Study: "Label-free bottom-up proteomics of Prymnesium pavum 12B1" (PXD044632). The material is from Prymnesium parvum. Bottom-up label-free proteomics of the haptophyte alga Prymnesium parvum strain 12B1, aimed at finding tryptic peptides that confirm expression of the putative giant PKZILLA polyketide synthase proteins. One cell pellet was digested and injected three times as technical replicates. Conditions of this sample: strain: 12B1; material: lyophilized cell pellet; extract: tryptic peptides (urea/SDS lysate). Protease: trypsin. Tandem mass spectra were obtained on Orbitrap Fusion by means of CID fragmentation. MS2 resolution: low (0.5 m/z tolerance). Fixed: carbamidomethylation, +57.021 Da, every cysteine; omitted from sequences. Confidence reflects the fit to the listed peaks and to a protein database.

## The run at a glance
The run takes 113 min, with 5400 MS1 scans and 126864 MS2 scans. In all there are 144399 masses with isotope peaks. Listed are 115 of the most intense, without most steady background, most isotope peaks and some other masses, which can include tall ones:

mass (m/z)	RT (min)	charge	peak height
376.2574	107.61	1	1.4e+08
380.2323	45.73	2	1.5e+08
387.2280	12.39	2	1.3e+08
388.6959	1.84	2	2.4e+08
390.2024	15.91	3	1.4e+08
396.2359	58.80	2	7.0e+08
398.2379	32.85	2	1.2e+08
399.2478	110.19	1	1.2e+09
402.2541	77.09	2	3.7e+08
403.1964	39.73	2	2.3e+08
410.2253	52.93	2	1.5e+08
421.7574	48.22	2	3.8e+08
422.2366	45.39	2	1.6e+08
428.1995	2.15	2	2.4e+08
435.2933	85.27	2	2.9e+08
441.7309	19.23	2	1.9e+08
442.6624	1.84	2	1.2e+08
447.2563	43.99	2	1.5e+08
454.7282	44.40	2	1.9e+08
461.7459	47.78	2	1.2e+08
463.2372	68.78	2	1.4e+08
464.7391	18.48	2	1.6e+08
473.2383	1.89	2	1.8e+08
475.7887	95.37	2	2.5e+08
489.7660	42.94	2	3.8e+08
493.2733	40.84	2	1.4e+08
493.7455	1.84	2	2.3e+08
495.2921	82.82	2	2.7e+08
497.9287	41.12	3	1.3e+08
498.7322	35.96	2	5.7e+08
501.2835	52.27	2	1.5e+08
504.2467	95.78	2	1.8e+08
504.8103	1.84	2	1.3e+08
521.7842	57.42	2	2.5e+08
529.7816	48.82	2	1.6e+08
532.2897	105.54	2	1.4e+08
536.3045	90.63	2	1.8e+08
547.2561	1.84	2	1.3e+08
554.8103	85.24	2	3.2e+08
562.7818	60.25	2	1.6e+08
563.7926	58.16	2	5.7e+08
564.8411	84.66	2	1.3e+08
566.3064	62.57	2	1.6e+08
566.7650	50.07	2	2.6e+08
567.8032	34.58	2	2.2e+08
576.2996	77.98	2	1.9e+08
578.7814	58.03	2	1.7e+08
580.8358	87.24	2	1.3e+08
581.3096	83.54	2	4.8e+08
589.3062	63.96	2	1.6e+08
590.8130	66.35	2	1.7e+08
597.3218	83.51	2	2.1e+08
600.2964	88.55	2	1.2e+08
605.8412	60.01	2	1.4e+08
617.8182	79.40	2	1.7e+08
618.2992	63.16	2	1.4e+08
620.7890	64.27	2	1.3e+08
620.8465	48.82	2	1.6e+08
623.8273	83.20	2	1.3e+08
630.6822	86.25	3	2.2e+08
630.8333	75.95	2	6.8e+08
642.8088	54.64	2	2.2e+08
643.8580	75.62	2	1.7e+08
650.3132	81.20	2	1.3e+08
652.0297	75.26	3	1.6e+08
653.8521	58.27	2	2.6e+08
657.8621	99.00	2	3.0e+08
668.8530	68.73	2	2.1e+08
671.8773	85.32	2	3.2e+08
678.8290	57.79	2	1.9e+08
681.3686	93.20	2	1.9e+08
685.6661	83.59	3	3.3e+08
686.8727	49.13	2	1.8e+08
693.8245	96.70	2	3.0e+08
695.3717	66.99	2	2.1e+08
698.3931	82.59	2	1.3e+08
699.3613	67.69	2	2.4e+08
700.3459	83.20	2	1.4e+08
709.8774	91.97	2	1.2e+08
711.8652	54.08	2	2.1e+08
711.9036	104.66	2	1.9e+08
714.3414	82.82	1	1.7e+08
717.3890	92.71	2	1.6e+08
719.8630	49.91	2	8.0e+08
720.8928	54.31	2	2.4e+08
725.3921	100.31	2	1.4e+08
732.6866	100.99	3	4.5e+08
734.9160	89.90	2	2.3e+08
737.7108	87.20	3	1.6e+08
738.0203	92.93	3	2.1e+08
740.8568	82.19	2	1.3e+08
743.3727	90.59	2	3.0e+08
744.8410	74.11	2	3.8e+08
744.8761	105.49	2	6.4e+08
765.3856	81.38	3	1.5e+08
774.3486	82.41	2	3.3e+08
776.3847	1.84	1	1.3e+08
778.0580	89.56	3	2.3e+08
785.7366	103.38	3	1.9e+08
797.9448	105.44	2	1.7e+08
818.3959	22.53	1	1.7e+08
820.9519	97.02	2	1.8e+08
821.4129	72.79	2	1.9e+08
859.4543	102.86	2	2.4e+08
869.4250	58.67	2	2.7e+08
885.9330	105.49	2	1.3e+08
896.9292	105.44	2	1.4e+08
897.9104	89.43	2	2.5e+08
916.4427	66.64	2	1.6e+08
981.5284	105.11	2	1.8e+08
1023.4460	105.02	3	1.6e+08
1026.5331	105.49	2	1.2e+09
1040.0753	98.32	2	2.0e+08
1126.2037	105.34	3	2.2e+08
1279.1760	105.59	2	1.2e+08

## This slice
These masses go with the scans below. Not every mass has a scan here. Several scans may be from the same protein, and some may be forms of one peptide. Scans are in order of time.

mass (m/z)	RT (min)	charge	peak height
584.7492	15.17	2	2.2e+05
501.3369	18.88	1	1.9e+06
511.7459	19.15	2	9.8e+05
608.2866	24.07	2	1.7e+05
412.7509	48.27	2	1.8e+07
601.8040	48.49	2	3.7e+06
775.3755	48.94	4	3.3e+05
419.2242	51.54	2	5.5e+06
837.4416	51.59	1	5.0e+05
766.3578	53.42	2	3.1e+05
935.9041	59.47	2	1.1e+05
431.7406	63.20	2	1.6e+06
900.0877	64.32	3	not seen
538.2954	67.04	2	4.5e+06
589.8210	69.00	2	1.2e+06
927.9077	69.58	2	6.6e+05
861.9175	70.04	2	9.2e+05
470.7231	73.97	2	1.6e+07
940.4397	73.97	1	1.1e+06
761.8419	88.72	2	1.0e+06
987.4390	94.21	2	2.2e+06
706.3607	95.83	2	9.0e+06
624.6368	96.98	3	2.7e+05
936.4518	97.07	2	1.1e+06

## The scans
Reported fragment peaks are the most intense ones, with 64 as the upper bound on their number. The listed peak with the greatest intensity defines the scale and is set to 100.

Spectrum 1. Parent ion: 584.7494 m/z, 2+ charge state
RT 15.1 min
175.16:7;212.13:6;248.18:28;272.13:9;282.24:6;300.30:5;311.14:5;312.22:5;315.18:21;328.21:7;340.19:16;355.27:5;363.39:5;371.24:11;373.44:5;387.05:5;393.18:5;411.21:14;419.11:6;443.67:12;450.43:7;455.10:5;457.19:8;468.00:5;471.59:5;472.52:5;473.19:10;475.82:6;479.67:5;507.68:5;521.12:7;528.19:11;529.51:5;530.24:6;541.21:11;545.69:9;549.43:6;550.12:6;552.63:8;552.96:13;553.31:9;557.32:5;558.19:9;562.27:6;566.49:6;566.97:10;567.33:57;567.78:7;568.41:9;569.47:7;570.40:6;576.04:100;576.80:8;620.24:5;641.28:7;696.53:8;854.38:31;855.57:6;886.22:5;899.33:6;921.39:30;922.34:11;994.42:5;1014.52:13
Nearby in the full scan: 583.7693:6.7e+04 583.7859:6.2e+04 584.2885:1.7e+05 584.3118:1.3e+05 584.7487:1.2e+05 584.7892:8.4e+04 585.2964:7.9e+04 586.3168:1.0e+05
Annotation: 248.18: y2 | 315.18: b3 | 473.19: b5 | 576.04: parent-H2O(2+) | 696.53: y6 | 854.38: y8 | 855.57: y8+i | 921.39: b9 | 922.34: b9+i | 994.42: a10 | 1014.52: y9
Candidates, best first:
- GPCGTSM(ox)VDTK [60%]

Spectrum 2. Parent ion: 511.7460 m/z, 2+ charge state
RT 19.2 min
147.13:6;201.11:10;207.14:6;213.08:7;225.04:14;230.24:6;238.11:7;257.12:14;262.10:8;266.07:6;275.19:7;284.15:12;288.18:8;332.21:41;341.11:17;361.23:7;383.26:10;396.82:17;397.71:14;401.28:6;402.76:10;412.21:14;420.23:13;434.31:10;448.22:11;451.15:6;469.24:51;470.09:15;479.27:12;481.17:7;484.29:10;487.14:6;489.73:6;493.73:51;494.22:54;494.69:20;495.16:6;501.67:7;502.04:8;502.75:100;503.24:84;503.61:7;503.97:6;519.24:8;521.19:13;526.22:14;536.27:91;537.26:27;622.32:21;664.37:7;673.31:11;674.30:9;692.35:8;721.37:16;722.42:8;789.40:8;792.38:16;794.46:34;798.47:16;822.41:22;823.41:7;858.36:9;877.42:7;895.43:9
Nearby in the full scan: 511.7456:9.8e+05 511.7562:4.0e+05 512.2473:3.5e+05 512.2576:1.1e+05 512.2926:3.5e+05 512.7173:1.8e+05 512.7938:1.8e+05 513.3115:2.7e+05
Annotation: 147.13: y1 | 213.08: b2-H2O | 257.12: y2-H2O | 275.19: y2 | 284.15: b3-H2O | 332.21: y3 | 341.11: b4-H2O | 361.23: y7(2+) | 396.82: y8(2+) | 469.24: b5-H2O | 470.09: b5-H2O+i | 479.27: y4 | 487.14: b5 | 502.75: parent-H2O(2+) | 519.24: y5-NH3 | 526.22: b6-H2O | 536.27: y5 | 537.26: y5+i | 664.37: y6 | 673.31: b7-H2O | 721.37: y7 | 722.42: y7+i | 792.38: y8 | 858.36: b9-H2O
Candidates, best first:
- ETAGQGFGQK [99%]

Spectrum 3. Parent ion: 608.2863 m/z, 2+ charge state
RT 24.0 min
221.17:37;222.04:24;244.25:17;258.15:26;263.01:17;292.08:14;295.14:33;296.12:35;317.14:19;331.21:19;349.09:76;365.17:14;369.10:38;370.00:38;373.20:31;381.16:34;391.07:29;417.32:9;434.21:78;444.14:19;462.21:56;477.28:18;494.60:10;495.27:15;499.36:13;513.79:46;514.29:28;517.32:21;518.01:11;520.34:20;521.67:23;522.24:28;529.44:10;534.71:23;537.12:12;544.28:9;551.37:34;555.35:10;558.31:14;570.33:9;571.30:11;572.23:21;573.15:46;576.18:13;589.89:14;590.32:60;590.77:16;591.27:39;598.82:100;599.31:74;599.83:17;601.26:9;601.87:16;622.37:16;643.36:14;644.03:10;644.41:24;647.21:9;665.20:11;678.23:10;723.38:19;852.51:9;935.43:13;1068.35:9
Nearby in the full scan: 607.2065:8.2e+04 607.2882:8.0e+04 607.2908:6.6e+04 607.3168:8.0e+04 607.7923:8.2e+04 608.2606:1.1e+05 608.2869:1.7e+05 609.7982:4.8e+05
Annotation: no assignments
Candidates, best first: unknown

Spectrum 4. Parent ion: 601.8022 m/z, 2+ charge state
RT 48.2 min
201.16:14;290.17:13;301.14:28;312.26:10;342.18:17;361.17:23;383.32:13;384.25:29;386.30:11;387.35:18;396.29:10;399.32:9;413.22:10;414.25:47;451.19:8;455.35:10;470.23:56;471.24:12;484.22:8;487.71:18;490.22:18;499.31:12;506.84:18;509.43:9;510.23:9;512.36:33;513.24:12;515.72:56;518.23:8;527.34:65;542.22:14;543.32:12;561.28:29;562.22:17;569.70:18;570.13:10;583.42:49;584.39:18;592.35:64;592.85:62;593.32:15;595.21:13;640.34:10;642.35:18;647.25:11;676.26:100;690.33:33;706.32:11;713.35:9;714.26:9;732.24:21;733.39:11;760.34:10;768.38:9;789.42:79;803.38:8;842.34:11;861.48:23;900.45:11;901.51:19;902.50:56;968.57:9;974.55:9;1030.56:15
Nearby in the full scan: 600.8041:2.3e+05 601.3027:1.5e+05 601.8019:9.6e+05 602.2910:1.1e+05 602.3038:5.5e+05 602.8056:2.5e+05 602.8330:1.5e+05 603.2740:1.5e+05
Annotation: 290.17: y2 | 301.14: b3 | 361.17: y3 | 386.30: a4 or y7-H2O(2+) | 396.29: b4-H2O | 414.25: b4 | 490.22: y4 | 515.72: y9(2+) | 527.34: b5 | 561.28: y5 | 592.35: parent-H2O(2+) | 642.35: b6 | 676.26: y6 | 713.35: b7 | 789.42: y7 | 842.34: b8 | 902.50: y8 | 1030.56: y9
Candidates, best first:
- TAQLIDAEADR [99%]

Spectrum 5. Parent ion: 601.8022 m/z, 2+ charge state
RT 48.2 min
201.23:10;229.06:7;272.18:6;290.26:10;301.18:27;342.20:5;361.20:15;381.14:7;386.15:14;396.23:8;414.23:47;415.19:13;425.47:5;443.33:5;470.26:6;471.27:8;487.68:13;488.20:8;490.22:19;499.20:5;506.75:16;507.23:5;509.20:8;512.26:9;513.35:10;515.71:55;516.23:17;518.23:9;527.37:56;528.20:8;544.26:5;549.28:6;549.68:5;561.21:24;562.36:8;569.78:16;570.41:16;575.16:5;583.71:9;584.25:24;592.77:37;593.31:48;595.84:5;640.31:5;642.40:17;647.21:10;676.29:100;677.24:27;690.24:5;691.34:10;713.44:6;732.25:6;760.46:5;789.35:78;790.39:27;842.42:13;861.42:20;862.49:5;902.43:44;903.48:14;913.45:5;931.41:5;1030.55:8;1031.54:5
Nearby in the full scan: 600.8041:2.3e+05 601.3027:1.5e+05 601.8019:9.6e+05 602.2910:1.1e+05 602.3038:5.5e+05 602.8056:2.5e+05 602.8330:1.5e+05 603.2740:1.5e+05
The same precursor as scan 4 and at about the same time. Shared peaks include scan 4's y3, y4, y5, y6, y7, y8, y9 and y9(2+).
Annotation: 290.26: y2 | 301.18: b3 | 361.20: y3 | 386.15: a4 or y7-H2O(2+) | 396.23: b4-H2O | 414.23: b4 | 415.19: b4+i | 490.22: y4 | 515.71: y9(2+) | 527.37: b5 | 528.20: b5+i | 544.26: y5-NH3 | 561.21: y5 | 562.36: y5+i | 592.77: parent-H2O(2+) | 642.40: b6 | 676.29: y6 | 677.24: y6+i | 713.44: b7 | 789.35: y7 | 790.39: y7+i | 842.42: b8 | 902.43: y8 | 903.48: y8+i | 913.45: b9 | 1030.55: y9 | 1031.54: y9+i
Candidates, best first:
- TAQLIDAEADR [99%]

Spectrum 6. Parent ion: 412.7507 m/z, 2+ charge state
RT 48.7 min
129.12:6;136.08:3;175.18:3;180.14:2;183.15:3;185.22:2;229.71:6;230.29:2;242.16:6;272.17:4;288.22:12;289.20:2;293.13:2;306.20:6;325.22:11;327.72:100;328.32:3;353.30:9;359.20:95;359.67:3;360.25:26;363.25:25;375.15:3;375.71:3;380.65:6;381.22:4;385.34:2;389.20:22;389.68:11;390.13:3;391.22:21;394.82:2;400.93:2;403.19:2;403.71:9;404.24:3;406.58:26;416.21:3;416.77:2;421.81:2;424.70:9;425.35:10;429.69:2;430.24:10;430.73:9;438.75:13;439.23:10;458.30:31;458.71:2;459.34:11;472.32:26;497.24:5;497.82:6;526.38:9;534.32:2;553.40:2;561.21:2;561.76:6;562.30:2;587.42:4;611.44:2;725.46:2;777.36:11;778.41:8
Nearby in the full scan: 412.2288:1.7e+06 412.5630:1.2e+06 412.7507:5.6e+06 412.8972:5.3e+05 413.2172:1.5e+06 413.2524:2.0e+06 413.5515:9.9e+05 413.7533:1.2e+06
Annotation: no assignments
Candidates, best first: no confident match

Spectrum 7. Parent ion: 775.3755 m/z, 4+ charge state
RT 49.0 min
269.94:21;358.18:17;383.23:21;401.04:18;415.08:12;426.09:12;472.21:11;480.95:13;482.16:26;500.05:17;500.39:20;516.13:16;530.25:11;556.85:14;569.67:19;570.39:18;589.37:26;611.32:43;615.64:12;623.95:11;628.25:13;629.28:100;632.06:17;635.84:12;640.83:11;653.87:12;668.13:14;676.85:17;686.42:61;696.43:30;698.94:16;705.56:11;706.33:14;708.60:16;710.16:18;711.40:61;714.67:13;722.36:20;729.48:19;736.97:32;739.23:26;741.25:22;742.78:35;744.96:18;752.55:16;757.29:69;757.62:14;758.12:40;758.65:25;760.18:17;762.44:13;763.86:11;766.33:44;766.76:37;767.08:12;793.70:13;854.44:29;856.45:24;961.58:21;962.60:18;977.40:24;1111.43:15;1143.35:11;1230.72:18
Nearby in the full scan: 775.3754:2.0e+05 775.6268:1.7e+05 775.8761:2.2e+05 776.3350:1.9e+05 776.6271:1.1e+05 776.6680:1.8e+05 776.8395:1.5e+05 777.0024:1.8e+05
Annotation: 500.05: b10(2+) | 696.43: y6 | 722.36: y14(2+) | 739.23: y22(3+) | 766.33: y7-NH3 | 854.44: y8 | 1111.43: b11 | 1230.72: y12
Candidates, best first:
- PASSSNRPSNISTATSPNVSSTTASPHLDSK [35%]

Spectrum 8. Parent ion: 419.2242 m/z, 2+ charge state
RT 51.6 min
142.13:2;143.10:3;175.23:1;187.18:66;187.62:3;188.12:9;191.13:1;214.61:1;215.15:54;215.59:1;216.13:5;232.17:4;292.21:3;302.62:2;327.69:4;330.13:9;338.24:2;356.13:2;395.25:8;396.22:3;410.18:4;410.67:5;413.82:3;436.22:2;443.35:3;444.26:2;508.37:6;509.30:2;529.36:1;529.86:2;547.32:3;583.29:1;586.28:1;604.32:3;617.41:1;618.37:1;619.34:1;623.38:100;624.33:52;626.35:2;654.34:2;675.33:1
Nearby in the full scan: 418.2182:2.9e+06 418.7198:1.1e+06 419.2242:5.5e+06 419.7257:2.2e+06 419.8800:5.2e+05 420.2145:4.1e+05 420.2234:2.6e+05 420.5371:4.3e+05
Annotation: 187.18: a2 | 215.15: b2 | 232.17: y2 | 330.13: b3 | 395.25: y3 | 396.22: y3+i | 443.35: b4 | 508.37: y4 | 509.30: y4+i | 623.38: y5 | 624.33: y5+i
Candidates, best first:
- TIDLYGR [95%]

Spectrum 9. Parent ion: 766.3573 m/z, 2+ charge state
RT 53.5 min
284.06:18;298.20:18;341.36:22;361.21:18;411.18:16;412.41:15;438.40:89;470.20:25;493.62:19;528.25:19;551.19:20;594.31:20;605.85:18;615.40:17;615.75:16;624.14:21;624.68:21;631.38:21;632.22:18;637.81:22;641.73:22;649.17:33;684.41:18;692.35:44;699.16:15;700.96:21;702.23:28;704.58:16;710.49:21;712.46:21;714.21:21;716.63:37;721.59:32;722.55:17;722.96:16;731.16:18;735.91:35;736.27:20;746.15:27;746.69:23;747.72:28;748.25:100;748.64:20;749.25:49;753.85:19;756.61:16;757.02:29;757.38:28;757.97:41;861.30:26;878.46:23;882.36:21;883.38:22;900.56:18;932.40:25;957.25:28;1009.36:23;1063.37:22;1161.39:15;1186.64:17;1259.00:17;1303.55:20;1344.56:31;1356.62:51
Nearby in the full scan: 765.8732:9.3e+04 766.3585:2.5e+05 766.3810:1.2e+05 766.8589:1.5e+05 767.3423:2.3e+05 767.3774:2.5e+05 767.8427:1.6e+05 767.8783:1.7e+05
Annotation: 284.06: b3 | 624.68: y12(2+) | 746.15: y7 | 757.38: parent-H2O(2+) | 861.30: y8 | 882.36: b9-H2O | 883.38: b9-NH3 | 900.56: b9 | 932.40: y9 | 957.25: b10 | 1063.37: y10
Candidates, best first:
- LLGQGMADNGAAEER [99%]

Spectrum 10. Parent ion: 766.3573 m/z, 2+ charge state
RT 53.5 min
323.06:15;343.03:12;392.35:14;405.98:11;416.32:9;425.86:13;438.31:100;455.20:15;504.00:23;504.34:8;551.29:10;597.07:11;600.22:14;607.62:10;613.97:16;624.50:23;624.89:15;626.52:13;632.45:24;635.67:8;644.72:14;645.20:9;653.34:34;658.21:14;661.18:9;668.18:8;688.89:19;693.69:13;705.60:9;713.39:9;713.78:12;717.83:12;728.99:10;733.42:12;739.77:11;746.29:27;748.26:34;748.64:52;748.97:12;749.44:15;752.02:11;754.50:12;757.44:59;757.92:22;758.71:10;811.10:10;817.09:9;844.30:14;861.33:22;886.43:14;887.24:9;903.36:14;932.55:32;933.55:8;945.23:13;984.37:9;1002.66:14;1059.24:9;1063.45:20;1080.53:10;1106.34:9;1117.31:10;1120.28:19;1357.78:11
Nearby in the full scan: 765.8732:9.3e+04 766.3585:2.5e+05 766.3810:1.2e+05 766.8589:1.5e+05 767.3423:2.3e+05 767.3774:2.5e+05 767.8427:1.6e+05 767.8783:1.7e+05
The same precursor as scan 9 and at about the same time. Shared peaks include scan 9's y7, y8, y9, y10 and y12(2+).
Annotation: 504.34: y4 | 600.22: b6 | 624.89: y12(2+) | 632.45: y6 | 653.34: y13(2+) or b7-H2O | 746.29: y7 | 757.44: parent-H2O(2+) | 844.30: y8-NH3 | 861.33: y8 | 932.55: y9 | 933.55: y9+i | 1063.45: y10 | 1120.28: y11
Candidates, best first:
- LLGQGMADNGAAEER [99%]

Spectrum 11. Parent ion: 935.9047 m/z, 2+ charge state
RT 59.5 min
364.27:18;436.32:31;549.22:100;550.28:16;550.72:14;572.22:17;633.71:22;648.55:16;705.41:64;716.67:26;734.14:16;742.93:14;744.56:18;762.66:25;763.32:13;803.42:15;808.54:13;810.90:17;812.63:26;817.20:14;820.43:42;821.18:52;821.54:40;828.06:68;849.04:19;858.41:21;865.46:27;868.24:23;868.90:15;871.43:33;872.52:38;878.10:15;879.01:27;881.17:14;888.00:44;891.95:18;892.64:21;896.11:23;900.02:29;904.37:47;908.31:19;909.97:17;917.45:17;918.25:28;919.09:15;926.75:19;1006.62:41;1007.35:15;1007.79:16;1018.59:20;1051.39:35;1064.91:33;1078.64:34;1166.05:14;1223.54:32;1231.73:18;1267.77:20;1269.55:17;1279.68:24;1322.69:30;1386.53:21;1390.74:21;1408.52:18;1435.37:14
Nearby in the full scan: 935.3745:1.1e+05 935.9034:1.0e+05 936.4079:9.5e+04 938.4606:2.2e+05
Annotation: 364.27: a3 | 436.32: y3 | 549.22: y4 | 550.28: y4+i | 648.55: y5 | 705.41: y6 | 803.42: y7-NH3 | 820.43: y7 | 865.46: b8 | 917.45: y8-H2O | 1006.62: y9 | 1051.39: b10 | 1223.54: b12 | 1279.68: y12 | 1322.69: b13
Candidates, best first:
- VEYAESDAADDGVIM(ox)NR [99%]

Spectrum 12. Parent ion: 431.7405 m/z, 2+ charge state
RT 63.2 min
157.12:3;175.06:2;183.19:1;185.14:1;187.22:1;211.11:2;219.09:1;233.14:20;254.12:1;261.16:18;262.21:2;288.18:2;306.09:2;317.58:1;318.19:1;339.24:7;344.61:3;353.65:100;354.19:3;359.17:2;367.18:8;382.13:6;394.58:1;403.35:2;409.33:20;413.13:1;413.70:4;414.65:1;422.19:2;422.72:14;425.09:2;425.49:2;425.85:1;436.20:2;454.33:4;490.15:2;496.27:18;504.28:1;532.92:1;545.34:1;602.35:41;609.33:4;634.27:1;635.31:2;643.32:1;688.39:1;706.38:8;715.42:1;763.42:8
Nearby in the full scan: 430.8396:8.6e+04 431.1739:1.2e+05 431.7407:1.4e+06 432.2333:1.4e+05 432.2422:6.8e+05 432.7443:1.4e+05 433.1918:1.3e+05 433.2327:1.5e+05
Annotation: 175.06: y1 | 262.21: y2 | 339.24: a4 | 353.65: y6(2+) | 367.18: b4 | 382.13: y7(2+) | 409.33: y3 | 422.72: parent-H2O(2+) | 454.33: b5 | 496.27: y4 | 609.33: y5 | 706.38: y6 | 763.42: y7
Candidates, best first:
- VGPLSFSR [99%]

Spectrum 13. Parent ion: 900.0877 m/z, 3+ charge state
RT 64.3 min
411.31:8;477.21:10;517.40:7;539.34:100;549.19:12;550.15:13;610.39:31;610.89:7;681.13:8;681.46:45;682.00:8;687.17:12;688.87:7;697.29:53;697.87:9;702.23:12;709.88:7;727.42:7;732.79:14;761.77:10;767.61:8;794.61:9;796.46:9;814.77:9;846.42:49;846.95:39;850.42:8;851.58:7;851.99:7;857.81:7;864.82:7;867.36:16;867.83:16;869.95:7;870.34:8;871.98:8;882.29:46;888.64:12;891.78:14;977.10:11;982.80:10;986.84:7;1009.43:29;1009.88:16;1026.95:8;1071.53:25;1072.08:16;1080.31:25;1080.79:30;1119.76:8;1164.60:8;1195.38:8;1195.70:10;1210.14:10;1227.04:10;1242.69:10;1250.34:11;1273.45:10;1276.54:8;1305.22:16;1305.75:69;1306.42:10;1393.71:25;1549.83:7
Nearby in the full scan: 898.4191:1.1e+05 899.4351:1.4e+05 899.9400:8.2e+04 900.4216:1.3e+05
Annotation: 539.34: y5 | 610.39: y6 | 681.46: y7 | 697.29: y14(2+) | 702.23: b14(2+) | 732.79: y15(2+) | 794.61: y8 | 796.46: b8 | 1009.88: b20(2+) | 1080.31: y22(2+) or b22(2+) | 1195.70: y12 | 1210.14: y24-H2O(2+) | 1227.04: b25(2+) | 1276.54: b26(2+) | 1305.75: b13 or y26(2+) | 1393.71: y14
Candidates, best first:
- SSSYDAANHETAAPTDGDNLAAPPVVK [99%]

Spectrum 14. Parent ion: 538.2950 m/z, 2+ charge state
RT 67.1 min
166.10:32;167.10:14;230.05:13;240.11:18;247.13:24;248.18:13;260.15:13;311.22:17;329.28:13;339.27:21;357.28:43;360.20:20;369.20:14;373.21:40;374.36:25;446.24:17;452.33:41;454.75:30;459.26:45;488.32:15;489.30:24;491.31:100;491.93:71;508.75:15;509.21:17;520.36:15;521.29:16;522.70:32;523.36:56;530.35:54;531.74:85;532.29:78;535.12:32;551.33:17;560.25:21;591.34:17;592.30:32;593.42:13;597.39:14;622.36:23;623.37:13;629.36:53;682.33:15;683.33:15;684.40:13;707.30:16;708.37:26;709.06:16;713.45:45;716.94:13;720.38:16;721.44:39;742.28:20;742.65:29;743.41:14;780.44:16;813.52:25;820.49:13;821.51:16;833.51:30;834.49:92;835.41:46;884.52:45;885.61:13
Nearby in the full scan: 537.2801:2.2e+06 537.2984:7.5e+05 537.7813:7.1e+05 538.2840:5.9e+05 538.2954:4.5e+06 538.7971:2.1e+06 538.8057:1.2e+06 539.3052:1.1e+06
Annotation: no assignments
Candidates, best first: none found

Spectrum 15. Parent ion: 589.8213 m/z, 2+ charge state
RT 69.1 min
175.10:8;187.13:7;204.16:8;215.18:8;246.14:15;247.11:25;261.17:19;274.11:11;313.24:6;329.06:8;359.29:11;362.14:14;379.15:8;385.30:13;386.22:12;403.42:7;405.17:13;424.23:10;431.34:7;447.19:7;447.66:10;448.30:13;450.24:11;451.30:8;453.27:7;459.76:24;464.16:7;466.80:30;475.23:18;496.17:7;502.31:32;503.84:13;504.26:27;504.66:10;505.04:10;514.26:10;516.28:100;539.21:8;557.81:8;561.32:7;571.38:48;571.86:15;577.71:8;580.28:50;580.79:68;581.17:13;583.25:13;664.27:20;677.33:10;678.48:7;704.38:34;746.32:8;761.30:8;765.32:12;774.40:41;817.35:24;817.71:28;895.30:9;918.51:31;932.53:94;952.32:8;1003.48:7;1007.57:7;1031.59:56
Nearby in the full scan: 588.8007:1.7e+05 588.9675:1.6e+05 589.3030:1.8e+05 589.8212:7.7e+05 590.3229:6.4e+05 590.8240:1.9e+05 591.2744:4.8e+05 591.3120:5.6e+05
Annotation: 247.11: y2 | 362.14: y3 | 451.30: b4 | 466.80: b9(2+) | 475.23: y4 | 516.28: b10(2+) | 580.79: parent-H2O(2+) | 704.38: b7 | 817.35: b8 | 932.53: b9 | 952.32: y9 | 1031.59: b10
Candidates, best first:
- LIHSGPVLDVE [99%]

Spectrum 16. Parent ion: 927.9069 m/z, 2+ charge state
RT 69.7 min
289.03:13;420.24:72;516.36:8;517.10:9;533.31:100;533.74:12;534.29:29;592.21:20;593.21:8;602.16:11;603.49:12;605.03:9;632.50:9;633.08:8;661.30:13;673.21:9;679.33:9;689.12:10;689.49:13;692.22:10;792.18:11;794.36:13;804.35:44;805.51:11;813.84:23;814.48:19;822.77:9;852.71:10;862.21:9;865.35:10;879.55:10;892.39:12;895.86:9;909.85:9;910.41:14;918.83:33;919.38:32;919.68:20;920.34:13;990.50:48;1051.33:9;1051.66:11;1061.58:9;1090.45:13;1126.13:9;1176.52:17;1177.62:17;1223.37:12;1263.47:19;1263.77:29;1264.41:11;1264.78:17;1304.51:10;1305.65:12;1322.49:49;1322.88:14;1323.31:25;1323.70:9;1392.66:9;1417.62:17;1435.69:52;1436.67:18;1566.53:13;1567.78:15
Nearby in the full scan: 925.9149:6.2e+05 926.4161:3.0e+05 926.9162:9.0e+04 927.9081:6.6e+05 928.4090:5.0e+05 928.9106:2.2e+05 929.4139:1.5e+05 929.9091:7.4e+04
Relative to scan 11, the neutral mass is about 16.00 Da lighter. Shared peaks include that scan's b8, b10, b12 and b13. Moved by the same mass: scan 11's y3 to 420.24, y4 to 533.31, y6 to 689.49, y7 to 804.35, y9 to 990.50.
Annotation: 289.03: y2 | 420.24: y3 | 516.36: y4-NH3 | 533.31: y4 | 592.21: b5 | 593.21: b5+i | 632.50: y5 or y12(2+) | 661.30: b6-H2O | 679.33: b6 | 689.49: y6 | 794.36: b7 | 804.35: y7 | 805.51: y7+i | 813.84: y15(2+) | 865.35: b8 | 918.83: parent-H2O(2+) | 990.50: y9 | 1051.33: b10 | 1061.58: y10 | 1176.52: y11 | 1223.37: b12 | 1263.77: y12 | 1304.51: b13-H2O | 1322.49: b13 | 1392.66: y13 | 1417.62: b14-H2O | 1435.69: b14 | 1436.67: b14+i | 1566.53: b15
Candidates, best first:
- VEYAESDAADDGVIMNR [99%]

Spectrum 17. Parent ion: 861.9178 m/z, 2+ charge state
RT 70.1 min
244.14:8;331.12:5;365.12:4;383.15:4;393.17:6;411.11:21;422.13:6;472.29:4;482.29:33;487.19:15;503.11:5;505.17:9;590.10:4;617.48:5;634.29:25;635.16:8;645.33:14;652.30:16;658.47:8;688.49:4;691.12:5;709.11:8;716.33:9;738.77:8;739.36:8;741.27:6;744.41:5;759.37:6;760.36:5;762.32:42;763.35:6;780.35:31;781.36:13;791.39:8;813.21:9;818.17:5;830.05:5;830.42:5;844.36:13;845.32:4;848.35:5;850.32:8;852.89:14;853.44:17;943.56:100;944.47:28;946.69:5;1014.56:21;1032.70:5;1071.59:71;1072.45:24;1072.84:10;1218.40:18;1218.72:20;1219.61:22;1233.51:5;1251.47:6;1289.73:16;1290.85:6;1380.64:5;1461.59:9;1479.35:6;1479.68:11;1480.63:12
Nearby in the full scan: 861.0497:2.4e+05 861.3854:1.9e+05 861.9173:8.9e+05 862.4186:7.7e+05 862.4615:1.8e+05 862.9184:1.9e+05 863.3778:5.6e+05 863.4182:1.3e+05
Annotation: 244.14: y2 | 472.29: y4 | 487.19: b6-H2O | 505.17: b6 | 634.29: b7-H2O | 635.16: b7-H2O+i | 645.33: y13(2+) | 652.30: b7 | 658.47: y6 | 759.37: y7 | 762.32: b9-H2O | 780.35: b9 | 781.36: b9+i | 830.42: y8 | 852.89: parent-H2O(2+) | 943.56: y9 | 944.47: y9+i | 1014.56: y10 | 1071.59: y11 | 1072.45: y11+i | 1218.72: y12 | 1233.51: b14-H2O | 1251.47: b14 | 1289.73: y13 | 1290.85: y13+i | 1380.64: b15 | 1461.59: b16-H2O | 1479.68: b16 | 1480.63: b16+i
Candidates, best first:
- MSGGTAFGAP(ox)ATSVEVPK [90%]

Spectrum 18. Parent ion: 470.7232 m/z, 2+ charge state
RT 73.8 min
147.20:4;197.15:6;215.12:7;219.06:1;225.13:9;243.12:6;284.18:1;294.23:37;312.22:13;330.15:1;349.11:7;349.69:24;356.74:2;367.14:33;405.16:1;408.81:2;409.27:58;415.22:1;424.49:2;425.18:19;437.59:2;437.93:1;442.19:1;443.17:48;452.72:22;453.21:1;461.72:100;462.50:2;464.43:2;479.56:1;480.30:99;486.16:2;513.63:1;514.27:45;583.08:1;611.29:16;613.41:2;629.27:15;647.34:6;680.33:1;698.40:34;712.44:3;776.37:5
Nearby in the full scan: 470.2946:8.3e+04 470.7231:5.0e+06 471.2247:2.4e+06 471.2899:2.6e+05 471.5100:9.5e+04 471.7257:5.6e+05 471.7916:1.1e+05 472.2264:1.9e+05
Annotation: 147.20: y1 | 215.12: a2 | 225.13: b2-H2O | 243.12: b2 | 294.23: y2 | 312.22: b3-H2O | 349.69: y6(2+) | 409.27: y3 | 443.17: b4-H2O | 461.72: parent-H2O(2+) | 480.30: y4 | 514.27: b5-H2O | 611.29: y5 | 629.27: b6-H2O | 647.34: b6 | 698.40: y6 | 776.37: b7-H2O
Candidates, best first:
- ELSMADFK [99%]

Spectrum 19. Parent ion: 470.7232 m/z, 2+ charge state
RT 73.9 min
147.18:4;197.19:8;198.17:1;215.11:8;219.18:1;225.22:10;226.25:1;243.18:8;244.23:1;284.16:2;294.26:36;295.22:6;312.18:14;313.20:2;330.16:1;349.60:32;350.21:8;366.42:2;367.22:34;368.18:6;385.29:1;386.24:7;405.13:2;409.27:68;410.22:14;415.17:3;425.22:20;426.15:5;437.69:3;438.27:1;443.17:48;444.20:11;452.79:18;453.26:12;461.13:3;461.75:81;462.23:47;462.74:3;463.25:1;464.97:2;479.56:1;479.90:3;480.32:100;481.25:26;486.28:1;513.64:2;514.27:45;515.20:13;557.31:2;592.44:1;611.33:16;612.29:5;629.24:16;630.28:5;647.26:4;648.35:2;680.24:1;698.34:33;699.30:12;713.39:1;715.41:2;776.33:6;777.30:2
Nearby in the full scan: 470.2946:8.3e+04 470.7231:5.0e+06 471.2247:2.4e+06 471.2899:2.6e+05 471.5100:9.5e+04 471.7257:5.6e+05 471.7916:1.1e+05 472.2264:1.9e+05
The same precursor as scan 18 and at about the same time. Shared peaks include that scan's b6, y1, y2, y3, y4, y5, y6 and y6(2+).
Annotation: 147.18: y1 | 215.11: a2 | 225.22: b2-H2O | 243.18: b2 | 294.26: y2 | 312.18: b3-H2O | 349.60: y6(2+) | 409.27: y3 | 410.22: y3+i | 443.17: b4-H2O | 444.20: b4-H2O+i | 461.13: b4 | 461.75: parent-H2O(2+) | 480.32: y4 | 481.25: y4+i | 514.27: b5-H2O | 515.20: b5-H2O+i | 611.33: y5 | 612.29: y5+i | 629.24: b6-H2O | 630.28: b6-H2O+i | 647.26: b6 | 648.35: b6+i | 698.34: y6 | 699.30: y6+i | 776.33: b7-H2O | 777.30: b7-H2O+i
Candidates, best first:
- ELSMADFK [99%]

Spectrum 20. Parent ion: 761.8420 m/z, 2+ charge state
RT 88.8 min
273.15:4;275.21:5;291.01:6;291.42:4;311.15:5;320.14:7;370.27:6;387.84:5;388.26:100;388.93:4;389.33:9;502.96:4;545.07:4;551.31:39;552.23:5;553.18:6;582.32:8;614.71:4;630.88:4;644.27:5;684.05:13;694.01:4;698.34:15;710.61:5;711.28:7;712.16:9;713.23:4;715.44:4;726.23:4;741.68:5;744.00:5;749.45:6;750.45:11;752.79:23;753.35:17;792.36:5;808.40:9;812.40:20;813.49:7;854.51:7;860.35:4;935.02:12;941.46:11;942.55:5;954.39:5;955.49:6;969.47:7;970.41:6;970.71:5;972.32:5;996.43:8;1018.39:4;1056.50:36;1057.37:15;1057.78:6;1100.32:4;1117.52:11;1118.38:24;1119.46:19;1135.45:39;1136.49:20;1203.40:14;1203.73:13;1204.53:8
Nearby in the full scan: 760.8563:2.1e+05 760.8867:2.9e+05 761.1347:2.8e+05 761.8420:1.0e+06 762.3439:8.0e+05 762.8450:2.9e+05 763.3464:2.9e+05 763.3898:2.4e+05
Annotation: 273.15: y3-H2O | 320.14: b3 | 370.27: y4-H2O | 388.26: y4 | 551.31: y5 | 552.23: y5+i | 582.32: b5 | 684.05: y11(2+) | 698.34: y6 | 711.28: b6 | 752.79: parent-H2O(2+) | 808.40: b7-NH3 | 812.40: y7 | 813.49: y7+i | 941.46: y8 | 942.55: y8+i | 954.39: b8-H2O | 955.49: b8-NH3 | 972.32: b8 | 1056.50: y9 | 1057.37: y9+i | 1117.52: b9-H2O | 1118.38: b9-NH3 | 1119.46: b9-NH3+i | 1135.45: b9 | 1136.49: b9+i | 1203.73: y10
Candidates, best first:
- VGYFDENFYPSGK [99%]

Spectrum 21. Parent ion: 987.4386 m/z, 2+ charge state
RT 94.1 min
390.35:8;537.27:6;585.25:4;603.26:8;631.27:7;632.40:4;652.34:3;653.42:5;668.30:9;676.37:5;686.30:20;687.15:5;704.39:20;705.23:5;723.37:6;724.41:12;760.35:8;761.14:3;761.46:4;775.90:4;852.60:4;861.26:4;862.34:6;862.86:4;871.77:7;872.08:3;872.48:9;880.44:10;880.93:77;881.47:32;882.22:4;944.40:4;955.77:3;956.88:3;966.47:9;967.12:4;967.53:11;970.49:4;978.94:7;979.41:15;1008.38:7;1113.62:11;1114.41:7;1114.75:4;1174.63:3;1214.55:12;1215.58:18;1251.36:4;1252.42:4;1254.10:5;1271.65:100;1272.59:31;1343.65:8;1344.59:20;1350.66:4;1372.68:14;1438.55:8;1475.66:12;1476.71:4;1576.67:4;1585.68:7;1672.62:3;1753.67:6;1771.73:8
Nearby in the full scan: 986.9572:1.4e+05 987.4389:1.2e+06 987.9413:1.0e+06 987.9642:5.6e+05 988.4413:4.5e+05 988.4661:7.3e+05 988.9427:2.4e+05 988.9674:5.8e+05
Annotation: 390.35: y4 | 537.27: y5 | 603.26: a6 | 631.27: b6 | 652.34: y6 | 723.37: y7 | 760.35: b7 | 861.26: b8 | 880.44: y16(2+) | 966.47: y9 | 979.41: parent-NH3(2+) | 1008.38: b9 | 1113.62: y10 | 1214.55: y11 | 1343.65: y12 | 1753.67: b16-NH3
Candidates, best first:
- VDPSTMETFNEADFSVGK [90%]

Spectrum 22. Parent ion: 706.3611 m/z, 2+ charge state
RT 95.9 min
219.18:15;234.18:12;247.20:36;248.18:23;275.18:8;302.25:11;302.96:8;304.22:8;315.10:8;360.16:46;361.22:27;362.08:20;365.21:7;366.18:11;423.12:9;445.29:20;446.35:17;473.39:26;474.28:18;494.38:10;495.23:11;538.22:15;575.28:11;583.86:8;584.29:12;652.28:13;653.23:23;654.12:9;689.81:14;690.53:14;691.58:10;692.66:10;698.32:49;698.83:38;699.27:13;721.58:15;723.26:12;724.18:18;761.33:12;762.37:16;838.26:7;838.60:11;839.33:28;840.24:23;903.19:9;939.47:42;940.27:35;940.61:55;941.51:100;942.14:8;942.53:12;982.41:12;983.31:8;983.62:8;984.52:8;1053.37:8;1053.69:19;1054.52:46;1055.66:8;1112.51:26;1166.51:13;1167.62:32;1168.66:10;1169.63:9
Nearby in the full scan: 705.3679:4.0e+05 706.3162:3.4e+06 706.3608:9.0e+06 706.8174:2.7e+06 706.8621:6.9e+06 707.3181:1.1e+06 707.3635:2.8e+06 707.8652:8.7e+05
Annotation: 219.18: a2 | 247.20: b2 | 360.16: b3 | 423.12: y3 | 445.29: a4 | 473.39: b4 | 652.28: y5 | 698.32: parent-NH3(2+) | 723.26: y6 | 838.60: y7 | 939.47: y8
Candidates, best first:
- VFLITDADNFTR [99%]

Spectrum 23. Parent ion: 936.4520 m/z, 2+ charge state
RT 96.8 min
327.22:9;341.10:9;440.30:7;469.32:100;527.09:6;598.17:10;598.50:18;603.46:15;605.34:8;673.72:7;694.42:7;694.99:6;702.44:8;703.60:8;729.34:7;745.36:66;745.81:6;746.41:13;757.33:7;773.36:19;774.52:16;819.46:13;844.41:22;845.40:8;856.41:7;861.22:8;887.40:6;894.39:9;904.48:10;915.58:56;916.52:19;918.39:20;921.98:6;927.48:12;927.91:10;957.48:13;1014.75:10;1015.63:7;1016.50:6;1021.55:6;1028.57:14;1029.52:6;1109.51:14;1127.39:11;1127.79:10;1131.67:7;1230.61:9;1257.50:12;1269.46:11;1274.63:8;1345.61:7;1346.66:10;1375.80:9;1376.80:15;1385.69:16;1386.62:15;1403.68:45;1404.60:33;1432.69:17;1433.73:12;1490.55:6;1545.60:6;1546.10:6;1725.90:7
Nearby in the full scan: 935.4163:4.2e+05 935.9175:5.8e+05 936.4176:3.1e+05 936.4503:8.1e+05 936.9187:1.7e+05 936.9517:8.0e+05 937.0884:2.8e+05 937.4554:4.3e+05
Annotation: 327.22: b2 | 440.30: b3 | 469.32: y4 | 598.50: y5 | 729.34: a6 | 745.36: y6 | 757.33: b6 | 773.36: y14(2+) | 844.41: y7 | 845.40: y7+i | 915.58: y8 | 916.52: y8+i | 927.48: parent-H2O(2+) | 957.48: b8 | 1014.75: y9 | 1015.63: y9+i | 1028.57: b9 | 1029.52: b9+i | 1109.51: b10-H2O | 1230.61: y11 | 1274.63: b11 | 1345.61: y12 | 1385.69: b12-H2O | 1386.62: b12-H2O+i | 1403.68: b12 | 1404.60: b12+i | 1432.69: y13 | 1433.73: y13+i | 1725.90: b15
Candidates, best first:
- YYLSDDTVAVFEPPQK [99%]

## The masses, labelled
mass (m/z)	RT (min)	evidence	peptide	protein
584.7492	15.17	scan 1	GPCGTSM(ox)VDTK (uncertain)	EF-hand domain-containing protein 1 (A0AB34IVV9), if the peptide is right
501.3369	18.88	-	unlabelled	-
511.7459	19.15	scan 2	ETAGQGFGQK	Uncharacterized protein (A0AB34IF53)
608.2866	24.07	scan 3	unlabelled	-
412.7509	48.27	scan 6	unlabelled	-
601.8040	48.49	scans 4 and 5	TAQLIDAEADR	AAA+ ATPase domain-containing protein (A0AB34JW07)
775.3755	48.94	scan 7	PASSSNRPSNISTATSPNVSSTTASPHLDSK (only a guess)	Cation/H+ exchanger transmembrane domain-containing protein (A0AB34JWL4), if the peptide is right
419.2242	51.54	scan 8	TIDLYGR	EF-hand domain-containing protein 1 (A0AB34IVV9)
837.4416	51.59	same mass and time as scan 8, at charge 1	TIDLYGR	EF-hand domain-containing protein 1 (A0AB34IVV9)
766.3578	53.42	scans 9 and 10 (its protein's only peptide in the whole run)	LLGQGMADNGAAEER	PWI domain-containing protein (A0AB34JJI1) (rests on one peptide)
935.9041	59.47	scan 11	VEYAESDAADDGVIM(ox)NR	Uncharacterized protein (A0AB34IF53)
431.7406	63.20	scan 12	VGPLSFSR	AAA+ ATPase domain-containing protein (A0AB34JW07)
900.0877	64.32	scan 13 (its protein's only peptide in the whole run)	SSSYDAANHETAAPTDGDNLAAPPVVK	Mechanosensitive ion channel MscS domain-containing protein (A0AB34JJS4) (rests on one peptide)
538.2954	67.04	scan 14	unlabelled	-
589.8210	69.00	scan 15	LIHSGPVLDVE	Intraflagellar transport protein 27 homolog (A0AB34K046)
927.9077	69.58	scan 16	VEYAESDAADDGVIMNR	Uncharacterized protein (A0AB34IF53)
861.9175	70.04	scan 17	MSGGTAFGAP(ox)ATSVEVPK	EF-hand domain-containing protein 1 (A0AB34IVV9)
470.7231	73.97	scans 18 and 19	ELSMADFK	Glutathione peroxidase (A0AB34JNL6)
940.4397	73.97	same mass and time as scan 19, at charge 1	ELSMADFK	Glutathione peroxidase (A0AB34JNL6)
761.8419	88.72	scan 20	VGYFDENFYPSGK	Uncharacterized protein (A0AB34INB8)
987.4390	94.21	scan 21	VDPSTMETFNEADFSVGK	EF-hand domain-containing protein 1 (A0AB34IVV9)
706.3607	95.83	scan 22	VFLITDADNFTR	EF-hand domain-containing protein 1 (A0AB34IVV9)
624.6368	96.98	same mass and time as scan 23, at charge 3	YYLSDDTVAVFEPPQK	EF-hand domain-containing protein 1 (A0AB34IVV9)
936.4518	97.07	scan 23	YYLSDDTVAVFEPPQK	EF-hand domain-containing protein 1 (A0AB34IVV9)

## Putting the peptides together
- Scans 2, 11 and 16: 2 peptides of Uncharacterized protein (AB1Y20_014765, A0AB34IF53). These scans cover residues 44-53 and 232-248 of its 261 residues.
- Scans 4, 5 and 12: 2 peptides of AAA+ ATPase domain-containing protein (AB1Y20_020732, A0AB34JW07). These scans cover residues 641-648 and 663-673 of its 740 residues.
- Scans 8, 17, 21, 22 and 23: 5 peptides of EF-hand domain-containing protein 1 (AB1Y20_007669, A0AB34IVV9). These scans cover residues 62-79, 185-203, 363-380 and 489-504 of its 648 residues. Scan 1 may belong here too.